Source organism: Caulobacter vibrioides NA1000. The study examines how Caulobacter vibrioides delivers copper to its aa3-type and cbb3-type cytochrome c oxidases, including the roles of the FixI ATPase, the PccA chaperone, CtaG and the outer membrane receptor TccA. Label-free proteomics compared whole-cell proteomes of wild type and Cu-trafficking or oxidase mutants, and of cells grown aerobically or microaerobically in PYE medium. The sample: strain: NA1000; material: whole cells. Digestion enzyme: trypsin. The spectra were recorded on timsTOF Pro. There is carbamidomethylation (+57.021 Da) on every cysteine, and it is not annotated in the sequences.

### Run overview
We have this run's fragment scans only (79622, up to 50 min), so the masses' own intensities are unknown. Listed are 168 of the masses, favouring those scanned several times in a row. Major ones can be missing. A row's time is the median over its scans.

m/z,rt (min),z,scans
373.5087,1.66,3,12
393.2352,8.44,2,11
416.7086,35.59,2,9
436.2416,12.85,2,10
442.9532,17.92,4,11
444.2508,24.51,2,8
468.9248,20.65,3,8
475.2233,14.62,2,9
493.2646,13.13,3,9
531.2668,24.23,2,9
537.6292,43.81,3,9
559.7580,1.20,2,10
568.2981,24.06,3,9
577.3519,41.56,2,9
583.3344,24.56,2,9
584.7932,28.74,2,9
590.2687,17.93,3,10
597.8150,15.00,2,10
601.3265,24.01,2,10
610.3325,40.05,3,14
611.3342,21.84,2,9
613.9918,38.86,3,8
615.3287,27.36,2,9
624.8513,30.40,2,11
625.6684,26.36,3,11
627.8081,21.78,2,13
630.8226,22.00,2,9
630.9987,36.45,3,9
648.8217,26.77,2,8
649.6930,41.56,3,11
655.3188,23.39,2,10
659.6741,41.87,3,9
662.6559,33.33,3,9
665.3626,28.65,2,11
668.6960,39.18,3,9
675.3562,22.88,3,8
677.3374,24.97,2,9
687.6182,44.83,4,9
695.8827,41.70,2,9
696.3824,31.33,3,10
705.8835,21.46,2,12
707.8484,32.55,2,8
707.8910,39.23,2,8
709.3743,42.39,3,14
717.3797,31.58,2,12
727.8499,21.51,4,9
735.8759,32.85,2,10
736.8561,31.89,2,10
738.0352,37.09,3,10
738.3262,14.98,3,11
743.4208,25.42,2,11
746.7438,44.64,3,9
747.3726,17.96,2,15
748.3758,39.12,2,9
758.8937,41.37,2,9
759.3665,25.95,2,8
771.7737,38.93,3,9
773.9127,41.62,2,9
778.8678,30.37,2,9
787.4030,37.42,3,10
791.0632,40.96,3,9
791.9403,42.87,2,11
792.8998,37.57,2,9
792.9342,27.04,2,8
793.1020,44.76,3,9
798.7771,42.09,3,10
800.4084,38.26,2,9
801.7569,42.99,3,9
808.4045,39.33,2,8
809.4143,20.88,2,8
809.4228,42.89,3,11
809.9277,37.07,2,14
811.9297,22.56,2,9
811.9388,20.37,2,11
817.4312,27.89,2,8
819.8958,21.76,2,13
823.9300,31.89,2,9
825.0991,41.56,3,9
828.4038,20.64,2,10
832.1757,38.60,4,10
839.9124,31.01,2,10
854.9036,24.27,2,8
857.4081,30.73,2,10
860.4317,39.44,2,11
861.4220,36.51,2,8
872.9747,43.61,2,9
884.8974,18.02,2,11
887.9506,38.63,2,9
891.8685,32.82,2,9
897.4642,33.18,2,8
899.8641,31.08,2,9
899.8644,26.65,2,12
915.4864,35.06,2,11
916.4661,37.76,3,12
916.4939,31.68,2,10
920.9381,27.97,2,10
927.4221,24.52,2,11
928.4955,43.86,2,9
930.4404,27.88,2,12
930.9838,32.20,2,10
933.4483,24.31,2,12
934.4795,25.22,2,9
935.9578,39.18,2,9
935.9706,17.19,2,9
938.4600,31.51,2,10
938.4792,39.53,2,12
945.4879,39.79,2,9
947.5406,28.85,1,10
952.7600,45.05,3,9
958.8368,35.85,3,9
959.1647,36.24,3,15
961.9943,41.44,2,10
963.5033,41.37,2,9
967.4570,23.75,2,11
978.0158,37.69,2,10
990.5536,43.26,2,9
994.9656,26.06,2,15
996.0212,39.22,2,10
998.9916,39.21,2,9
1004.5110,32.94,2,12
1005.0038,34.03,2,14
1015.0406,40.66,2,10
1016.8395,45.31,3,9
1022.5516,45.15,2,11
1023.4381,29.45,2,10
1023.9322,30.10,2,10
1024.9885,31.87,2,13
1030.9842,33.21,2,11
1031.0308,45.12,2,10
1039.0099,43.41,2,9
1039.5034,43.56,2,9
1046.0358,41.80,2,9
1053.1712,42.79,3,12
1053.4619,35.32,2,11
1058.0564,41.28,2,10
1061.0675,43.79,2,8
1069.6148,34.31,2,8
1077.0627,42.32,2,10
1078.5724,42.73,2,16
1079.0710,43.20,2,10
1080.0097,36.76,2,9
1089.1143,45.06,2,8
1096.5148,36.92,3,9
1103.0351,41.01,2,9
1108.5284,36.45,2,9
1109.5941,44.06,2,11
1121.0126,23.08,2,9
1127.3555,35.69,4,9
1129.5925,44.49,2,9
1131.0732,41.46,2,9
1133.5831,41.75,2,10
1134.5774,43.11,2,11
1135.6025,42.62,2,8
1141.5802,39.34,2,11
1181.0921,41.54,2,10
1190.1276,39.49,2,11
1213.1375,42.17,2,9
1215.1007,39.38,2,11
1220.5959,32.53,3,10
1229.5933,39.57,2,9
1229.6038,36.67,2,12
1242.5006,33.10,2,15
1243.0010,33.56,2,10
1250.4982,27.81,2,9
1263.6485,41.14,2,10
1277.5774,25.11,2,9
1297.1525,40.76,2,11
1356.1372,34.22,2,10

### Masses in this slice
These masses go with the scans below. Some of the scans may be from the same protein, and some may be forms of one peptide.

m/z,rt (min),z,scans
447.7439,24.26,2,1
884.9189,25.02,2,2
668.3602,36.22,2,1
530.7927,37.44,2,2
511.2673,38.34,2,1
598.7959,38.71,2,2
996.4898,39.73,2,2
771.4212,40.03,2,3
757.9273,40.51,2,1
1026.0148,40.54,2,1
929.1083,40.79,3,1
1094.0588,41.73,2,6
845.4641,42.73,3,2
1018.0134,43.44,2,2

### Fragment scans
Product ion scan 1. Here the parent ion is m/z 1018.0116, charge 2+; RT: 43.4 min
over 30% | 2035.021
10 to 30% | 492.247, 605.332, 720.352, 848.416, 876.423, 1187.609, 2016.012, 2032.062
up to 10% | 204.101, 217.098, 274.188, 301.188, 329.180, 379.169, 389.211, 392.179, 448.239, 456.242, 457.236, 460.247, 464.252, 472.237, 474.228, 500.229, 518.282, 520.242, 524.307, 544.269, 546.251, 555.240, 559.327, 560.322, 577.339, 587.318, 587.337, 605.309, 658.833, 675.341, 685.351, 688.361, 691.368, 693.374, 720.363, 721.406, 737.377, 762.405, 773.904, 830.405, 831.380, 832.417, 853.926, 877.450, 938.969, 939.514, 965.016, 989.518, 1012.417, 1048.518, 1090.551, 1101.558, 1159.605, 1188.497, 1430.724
Assignments: 274.188 = y2 +VR, 389.211 = y3 +D, 460.247 = y4 +A, 688.361 = y6 +DL, 876.423 = y8 +GM, 989.518 = y9 +L, 1090.551 = y10 +T, 1187.609 = y11 +P, 853.926 = y15++, 938.969 = y17++ +GL, 329.180 = b4, 492.247 = b5 +Y, 605.332 = b6 +L, 720.352 = b7 +D, 848.416 = b8 +Q, 1159.605 = b11 +PTL, 474.228 = b5-H2O, 587.318 = b6-H2O, 830.405 = b8-H2O, 831.380 = b8-NH3, 301.188 = a4, 464.252 = a5, 2035.021 = precursor, 392.179 = internal-YLD, 520.242 = internal-YLDQ
Interpretation: ASGLYLDQPTLGMDLADVR (99%)

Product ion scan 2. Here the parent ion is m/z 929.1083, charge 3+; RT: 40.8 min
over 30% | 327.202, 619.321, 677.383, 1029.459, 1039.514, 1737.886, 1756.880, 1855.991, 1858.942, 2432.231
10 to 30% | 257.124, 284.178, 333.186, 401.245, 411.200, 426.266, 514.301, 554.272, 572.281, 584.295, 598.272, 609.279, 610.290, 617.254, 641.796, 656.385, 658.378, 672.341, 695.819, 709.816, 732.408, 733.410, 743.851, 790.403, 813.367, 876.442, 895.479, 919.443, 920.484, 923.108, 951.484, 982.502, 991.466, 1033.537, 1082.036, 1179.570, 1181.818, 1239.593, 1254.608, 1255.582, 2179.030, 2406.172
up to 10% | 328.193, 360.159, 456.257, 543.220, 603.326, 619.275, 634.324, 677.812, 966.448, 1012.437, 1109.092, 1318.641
Assignments: 619.321 = y5, 732.408 = y6 +I, 895.479 = y7 +Y, 982.502 = y8 +S, 1039.514 = y9 +G, 1255.582 = y11 +TD, 1756.880 = y15, 672.341 = b6, 1029.459 = b10, 456.257 = y4-CH4SO, 991.466 = y18-NH3++, 1012.437 = b10-NH3, 923.108 = precursor-H2O+++, 360.159 = internal-IMD, 411.200 = internal-ANPQ
Interpretation: LAIMDQDGANPQYLTDGSYIVM[Oxidation]TPR (90%)

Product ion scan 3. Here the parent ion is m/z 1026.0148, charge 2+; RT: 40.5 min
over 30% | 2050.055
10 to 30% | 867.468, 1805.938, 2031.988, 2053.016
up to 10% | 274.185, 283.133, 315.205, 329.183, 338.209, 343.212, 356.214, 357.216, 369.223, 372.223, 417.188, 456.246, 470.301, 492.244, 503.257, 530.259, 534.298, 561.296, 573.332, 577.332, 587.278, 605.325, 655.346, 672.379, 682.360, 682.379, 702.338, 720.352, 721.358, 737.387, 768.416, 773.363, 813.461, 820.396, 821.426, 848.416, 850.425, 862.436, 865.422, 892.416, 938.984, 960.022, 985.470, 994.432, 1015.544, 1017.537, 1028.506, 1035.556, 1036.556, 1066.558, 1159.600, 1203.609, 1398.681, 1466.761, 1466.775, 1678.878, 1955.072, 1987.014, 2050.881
Compared with scan 1, the neutral mass is about 16.01 Da heavier. Recurring here: scan 1's b4, b5, b6, b7, b8, b11 and y2. Moved by the same mass: scan 1's y8 to 892.416, y11 to 1203.609.
Assignments: 274.185 = y2 +VR, 573.332 = y5 +LAD, 892.416 = y8 +GM[Oxidation]D, 503.257 = y9++ +L, 1203.609 = y11 +PT, 329.183 = b4, 492.244 = b5 +Y, 605.325 = b6 +L, 720.352 = b7 +D, 848.416 = b8 +Q, 1159.600 = b11 +PTL, 702.338 = b7-H2O, 1028.506 = b10-H2O, 577.332 = a6
Interpretation: ASGLYLDQPTLGM[Oxidation]DLADVR (99%)
Apparently also in the isolation window: MIGDLGLLSDGPPAAQAAPQK (2+), giving 372.223 = y3, 530.259 = b5, 1035.556 = y11, 1805.938 = y19

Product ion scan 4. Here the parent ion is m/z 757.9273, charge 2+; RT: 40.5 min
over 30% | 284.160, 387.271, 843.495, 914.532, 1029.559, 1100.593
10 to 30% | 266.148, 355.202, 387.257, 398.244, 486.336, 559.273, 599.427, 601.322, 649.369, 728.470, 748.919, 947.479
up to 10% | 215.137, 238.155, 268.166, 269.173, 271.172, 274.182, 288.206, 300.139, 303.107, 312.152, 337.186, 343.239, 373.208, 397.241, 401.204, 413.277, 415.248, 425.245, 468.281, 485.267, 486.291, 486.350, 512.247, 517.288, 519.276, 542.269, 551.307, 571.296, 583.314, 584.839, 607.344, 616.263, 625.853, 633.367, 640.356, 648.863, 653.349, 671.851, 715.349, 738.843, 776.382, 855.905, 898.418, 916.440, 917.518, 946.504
Assignments: 288.206 = y2 +LR, 387.271 = y3 +V, 486.336 = y4 +V, 599.427 = y5 +I, 728.470 = y6 +E, 843.495 = y7 +D, 914.532 = y8 +A, 1029.559 = y9 +D, 1100.593 = y10 +A, 607.344 = y11++ +I, 415.248 = b4, 486.291 = b5 +A, 601.322 = b6 +D, 916.440 = b9 +ADE, 271.172 = y2-NH3, 648.863 = y12-H2O++, 284.160 = b3-H2O, 397.241 = b4-H2O, 468.281 = b5-H2O, 583.314 = b6-H2O, 898.418 = b9-H2O, 748.919 = precursor-H2O++, 215.137 = internal-TI, 373.208 = internal-STIA, 401.204 = internal-TIAD
Interpretation: LSTIADADEIVVLR (99%)

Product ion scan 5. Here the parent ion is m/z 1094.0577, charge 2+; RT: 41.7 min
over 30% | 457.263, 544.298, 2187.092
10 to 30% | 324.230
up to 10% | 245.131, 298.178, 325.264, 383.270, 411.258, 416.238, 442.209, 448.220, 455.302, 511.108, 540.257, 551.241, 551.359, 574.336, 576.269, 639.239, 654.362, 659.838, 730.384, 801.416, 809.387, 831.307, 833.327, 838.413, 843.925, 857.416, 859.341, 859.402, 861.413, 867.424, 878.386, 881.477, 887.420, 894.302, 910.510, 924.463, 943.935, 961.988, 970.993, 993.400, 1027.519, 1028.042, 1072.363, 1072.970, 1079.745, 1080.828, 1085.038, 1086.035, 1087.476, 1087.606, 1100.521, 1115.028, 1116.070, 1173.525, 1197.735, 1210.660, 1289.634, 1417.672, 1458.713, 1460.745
Assignments: 457.263 = y4, 544.298 = y5 +S, 730.384 = y6 +W, 801.416 = y7 +A, 1100.521 = y10 +SDP, 383.270 = b3 +ILR, 551.359 = b5 +PA, 1087.606 = b11, 1289.634 = b13 +SD, 970.993 = b19++, 1027.519 = b20++ +L, 857.416 = b17-NH3++, 961.988 = b19-H2O++, 1085.038 = precursor-H2O++, 2187.092 = precursor, 411.258 = internal-SPLL, 442.209 = internal-PAWS
Interpretation: ILRPAAYSGSASDPAWSPLLD (99%)

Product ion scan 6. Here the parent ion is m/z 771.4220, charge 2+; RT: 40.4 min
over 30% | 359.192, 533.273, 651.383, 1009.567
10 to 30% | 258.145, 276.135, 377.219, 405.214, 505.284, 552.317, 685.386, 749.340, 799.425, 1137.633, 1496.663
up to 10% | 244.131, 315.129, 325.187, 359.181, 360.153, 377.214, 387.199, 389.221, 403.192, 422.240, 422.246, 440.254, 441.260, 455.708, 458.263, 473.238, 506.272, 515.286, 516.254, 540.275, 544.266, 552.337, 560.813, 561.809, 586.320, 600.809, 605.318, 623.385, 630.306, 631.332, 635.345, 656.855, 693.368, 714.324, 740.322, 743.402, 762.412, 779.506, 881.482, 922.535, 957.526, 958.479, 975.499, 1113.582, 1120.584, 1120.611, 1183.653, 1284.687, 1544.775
Assignments: 359.192 = y3 +PDK, 458.263 = y4 +V, 515.286 = y5 +G, 586.320 = y6 +A, 685.386 = y7 +V, 799.425 = y8 +N, 1009.567 = y10 +PL, 505.284 = y10++, 1137.633 = y11 +Q, 1284.687 = y12 +F, 258.145 = b3 +SGL, 405.214 = b4 +F, 533.273 = b5 +Q, 743.402 = b7 +PL, 1183.653 = b12, 244.131 = y2-H2O, 440.254 = y4-H2O, 1120.611 = y11-NH3, 560.813 = y11-NH3++, 387.199 = b4-H2O, 516.254 = b5-NH3, 377.219 = a4, 762.412 = precursor-H2O++, 276.135 = internal-FQ, 325.187 = internal-PLN, 389.221 = internal-LFQ, 552.317 = internal-PLNVAG
Interpretation: SGLFQPLNVAGVPDK (99%)

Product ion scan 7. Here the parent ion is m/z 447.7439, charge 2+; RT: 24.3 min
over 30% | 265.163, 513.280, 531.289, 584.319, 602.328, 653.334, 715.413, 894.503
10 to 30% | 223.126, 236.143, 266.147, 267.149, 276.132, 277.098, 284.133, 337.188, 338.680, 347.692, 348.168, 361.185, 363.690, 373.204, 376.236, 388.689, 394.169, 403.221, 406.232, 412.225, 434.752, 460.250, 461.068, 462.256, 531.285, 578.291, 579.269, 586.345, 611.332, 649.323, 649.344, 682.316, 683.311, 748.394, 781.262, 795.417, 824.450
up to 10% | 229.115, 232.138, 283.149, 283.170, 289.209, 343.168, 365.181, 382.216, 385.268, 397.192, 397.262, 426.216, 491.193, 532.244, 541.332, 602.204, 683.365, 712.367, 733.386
Assignments: -
Interpretation: unidentified

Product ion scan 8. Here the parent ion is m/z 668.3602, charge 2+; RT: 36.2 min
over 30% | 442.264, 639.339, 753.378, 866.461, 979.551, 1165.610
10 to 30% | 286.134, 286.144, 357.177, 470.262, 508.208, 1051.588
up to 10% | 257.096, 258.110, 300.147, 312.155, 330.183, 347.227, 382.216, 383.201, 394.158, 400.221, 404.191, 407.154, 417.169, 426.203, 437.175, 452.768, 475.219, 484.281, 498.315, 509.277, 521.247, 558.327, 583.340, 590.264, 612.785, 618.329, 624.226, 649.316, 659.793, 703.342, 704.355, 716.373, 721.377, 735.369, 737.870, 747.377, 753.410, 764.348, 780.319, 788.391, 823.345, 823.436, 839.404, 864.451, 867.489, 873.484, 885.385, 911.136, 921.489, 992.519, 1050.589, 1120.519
Assignments: 347.227 = y3 +TVK, 639.339 = y5 +YE, 753.378 = y6 +N, 866.461 = y7 +L, 979.551 = y8 +L, 1050.589 = y9 +A, 1165.610 = y10 +D, 286.144 = b3 +AVD, 357.177 = b4 +A, 470.262 = b5 +L, 583.340 = b6 +L, 735.369 = y6-H2O, 442.264 = a5, 407.154 = internal-NYE
Interpretation: AVDALLNYETVK (99%)

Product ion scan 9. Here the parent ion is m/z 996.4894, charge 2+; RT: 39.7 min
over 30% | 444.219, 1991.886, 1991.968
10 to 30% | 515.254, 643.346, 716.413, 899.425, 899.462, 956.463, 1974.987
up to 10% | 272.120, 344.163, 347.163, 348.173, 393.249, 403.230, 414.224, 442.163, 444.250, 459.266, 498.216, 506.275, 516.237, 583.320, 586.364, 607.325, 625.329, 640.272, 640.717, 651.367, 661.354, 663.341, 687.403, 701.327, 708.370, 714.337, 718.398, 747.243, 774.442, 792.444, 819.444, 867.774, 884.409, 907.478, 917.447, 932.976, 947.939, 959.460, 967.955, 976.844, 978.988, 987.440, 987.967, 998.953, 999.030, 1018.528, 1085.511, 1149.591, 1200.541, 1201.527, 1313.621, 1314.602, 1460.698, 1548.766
Assignments: 347.163 = y3 +N[Deamidated]GR, 444.219 = y4 +P, 515.254 = y5 +A, 701.327 = y6 +W, 899.425 = y8 +PT, 956.463 = y9 +G, 1085.511 = y10 +E, 1200.541 = y11 +D, 1313.621 = y12 +L, 792.444 = b7, 907.478 = b8 +D, 1548.766 = b14, 661.354 = b6-H2O, 774.442 = b7-H2O, 1018.528 = b9-H2O, 987.967 = precursor-NH3++, 1991.968 = precursor
Interpretation: LLTTSYLDEGPTWAPN[Deamidated]GR (95%)

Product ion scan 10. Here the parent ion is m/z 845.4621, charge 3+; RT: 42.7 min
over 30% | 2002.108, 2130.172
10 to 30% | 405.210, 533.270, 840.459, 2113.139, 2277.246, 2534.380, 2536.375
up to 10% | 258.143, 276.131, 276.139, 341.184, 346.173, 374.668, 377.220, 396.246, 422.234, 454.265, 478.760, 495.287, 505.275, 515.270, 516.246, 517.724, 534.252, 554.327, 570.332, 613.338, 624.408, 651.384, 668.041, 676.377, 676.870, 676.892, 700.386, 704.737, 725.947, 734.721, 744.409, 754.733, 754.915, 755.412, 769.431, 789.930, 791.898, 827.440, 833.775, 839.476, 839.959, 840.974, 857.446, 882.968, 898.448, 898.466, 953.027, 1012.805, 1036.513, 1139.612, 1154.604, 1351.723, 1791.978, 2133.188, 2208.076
Against scan 6, the neutral mass is about 992.54 Da heavier. Shared peaks include scan 6's b3, b4 and b5. Moved by the same mass: that scan's y3 to 1351.723 (y12 here), y8 to 1791.978 (y17 here), y10 to 2002.108 (y19 here), y11 to 2130.172 (y20 here), y12 to 2277.246 (y21 here).
Assignments: 613.338 = y5, 827.440 = y7 +DV, 898.466 = y8 +A, 570.332 = y10++ +KL, 1351.723 = y12 +PD, 676.377 = y12++, 789.930 = y15++ +AGV, 839.476 = y16++ +V, 1791.978 = y17 +N, 953.027 = y18++ +L, 2002.108 = y19 +P, 2130.172 = y20 +Q, 2277.246 = y21 +F, 258.143 = b3 +SGL, 405.210 = b4 +F, 533.270 = b5 +Q, 857.446 = b8 +PLN, 2113.139 = y20-NH3, 515.270 = b5-H2O, 516.246 = b5-NH3, 377.220 = a4, 505.275 = a5, 2534.380 = precursor, 276.131 = internal-FQ, 341.184 = internal-PDK, 454.265 = internal-PDKL, 495.287 = internal-PLNVA
Interpretation: SGLFQPLNVAGVPDKLADVNVQPR (99%)

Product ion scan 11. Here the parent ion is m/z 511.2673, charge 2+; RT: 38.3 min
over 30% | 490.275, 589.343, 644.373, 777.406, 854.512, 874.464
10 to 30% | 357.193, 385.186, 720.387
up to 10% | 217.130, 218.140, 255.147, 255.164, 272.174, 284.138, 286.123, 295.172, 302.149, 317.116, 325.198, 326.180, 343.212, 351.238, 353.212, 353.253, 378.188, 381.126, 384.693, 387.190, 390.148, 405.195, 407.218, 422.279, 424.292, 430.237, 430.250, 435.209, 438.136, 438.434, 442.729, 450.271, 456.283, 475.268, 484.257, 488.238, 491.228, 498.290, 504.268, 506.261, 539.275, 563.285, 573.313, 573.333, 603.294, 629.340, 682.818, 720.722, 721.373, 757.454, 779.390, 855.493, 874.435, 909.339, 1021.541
Assignments: 272.174 = y2 +PR, 343.212 = y3 +A, 490.275 = y4 +F, 589.343 = y5 +V, 295.172 = y5++, 720.387 = y6 +M, 777.406 = y7 +G, 874.464 = y8 +P, 302.149 = b3 +FPG, 255.147 = y2-NH3, 325.198 = y3-H2O, 326.180 = y3-NH3, 284.138 = b3-H2O, 217.130 = a2, 286.123 = internal-PGM, 603.294 = internal-PGMVFA
Interpretation: FPGMVFAPR (99%)

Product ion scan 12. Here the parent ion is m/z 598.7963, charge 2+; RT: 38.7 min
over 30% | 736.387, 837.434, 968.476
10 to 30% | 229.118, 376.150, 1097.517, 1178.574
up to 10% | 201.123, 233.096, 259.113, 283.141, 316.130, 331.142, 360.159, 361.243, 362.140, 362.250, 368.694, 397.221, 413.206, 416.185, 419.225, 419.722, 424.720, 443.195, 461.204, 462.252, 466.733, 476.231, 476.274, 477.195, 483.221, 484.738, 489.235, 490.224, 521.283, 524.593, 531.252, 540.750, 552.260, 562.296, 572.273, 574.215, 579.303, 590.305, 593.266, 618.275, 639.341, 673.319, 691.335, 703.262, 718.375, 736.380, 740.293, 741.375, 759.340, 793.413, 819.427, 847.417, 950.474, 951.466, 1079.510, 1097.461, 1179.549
Assignments: -
Interpretation: no reliable match

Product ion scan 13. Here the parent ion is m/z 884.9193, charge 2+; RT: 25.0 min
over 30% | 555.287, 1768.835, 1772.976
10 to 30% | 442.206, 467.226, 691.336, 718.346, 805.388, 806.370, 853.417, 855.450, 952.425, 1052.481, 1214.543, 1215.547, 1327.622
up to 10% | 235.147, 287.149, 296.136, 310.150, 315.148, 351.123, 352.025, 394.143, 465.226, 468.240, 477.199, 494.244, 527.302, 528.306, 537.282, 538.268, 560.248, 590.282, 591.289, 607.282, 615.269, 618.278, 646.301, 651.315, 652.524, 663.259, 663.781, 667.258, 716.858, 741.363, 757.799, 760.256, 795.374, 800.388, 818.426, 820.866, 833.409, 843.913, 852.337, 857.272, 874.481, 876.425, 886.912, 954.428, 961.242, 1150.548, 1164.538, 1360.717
Assignments: 590.282 = y6, 691.336 = y7 +T, 805.388 = y8 +N, 952.425 = y9 +M[Oxidation], 1214.543 = y11 +YV, 1327.622 = y12 +I, 442.206 = b5, 555.287 = b6 +I, 718.346 = b7 +Y, 1150.548 = y11-CH4SO, 296.136 = b4-H2O, 537.282 = b6-H2O, 538.268 = b6-NH3, 800.388 = b8-NH3, 1768.835 = precursor, 1215.547 = y11 iso1
Interpretation: GGQAQIYVM[Oxidation]NTDGSGVR (90%)

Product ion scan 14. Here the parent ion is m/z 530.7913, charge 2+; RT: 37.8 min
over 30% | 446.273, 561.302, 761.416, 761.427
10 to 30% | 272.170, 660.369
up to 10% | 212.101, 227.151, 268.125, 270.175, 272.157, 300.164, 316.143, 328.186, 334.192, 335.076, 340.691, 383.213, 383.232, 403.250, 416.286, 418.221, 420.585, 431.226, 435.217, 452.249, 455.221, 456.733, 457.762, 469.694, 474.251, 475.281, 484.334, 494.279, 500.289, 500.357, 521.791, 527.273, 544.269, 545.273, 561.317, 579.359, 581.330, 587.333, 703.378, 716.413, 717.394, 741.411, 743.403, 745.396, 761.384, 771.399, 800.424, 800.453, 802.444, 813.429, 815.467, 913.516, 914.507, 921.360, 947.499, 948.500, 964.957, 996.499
Assignments: 446.273 = y4, 561.302 = y5 +D, 660.369 = y6 +V, 761.416 = y7 +T, 947.499 = y8 +W, 474.251 = y8++, 500.289 = b4, 544.269 = y5-NH3, 743.403 = y7-H2O, 383.213 = b3-H2O, 521.791 = precursor-H2O++, 328.186 = internal-VDI
Interpretation: LWTVDITGR (99%)

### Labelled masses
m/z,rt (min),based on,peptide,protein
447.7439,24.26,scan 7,unknown,-
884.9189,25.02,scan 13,GGQAQIYVM[Oxidation]NTDGSGVR,tolB
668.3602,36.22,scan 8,AVDALLNYETVK,"Fe-S cluster assembly ABC-type transport system, permease and ATPase components (A0A0H3C7S0)"
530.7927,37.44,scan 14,LWTVDITGR,tolB
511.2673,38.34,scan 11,FPGMVFAPR,tolB
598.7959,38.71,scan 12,unknown,-
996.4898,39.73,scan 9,LLTTSYLDEGPTWAPN[Deamidated]GR,tolB
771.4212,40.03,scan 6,SGLFQPLNVAGVPDK,tolB
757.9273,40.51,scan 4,LSTIADADEIVVLR,"Fe-S cluster assembly ABC-type transport system, permease and ATPase components (A0A0H3C7S0)"
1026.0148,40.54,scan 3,ASGLYLDQPTLGM[Oxidation]DLADVR,ftsQ
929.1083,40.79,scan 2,LAIMDQDGANPQYLTDGSYIVM[Oxidation]TPR,tolB
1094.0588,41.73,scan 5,ILRPAAYSGSASDPAWSPLLD,tolB
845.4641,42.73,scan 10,SGLFQPLNVAGVPDKLADVNVQPR,tolB
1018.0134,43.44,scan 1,ASGLYLDQPTLGMDLADVR,ftsQ

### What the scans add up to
- Scans 2, 5, 6, 9, 10, 11, 13 and 14: 8 peptides of Tol-Pal system protein TolB (tolB, Q9A3H4). These scans cover residues 66-89, 183-207, 243-251, 310-326, 371-388 and 403-432 of its 432 residues.
- Scans 4 and 8: 2 peptides of Fe-S cluster assembly ABC-type transport system, permease and ATPase components (CCNA_01374, A0A0H3C7S0). These scans cover residues 260-271 and 596-609 of its 643 residues.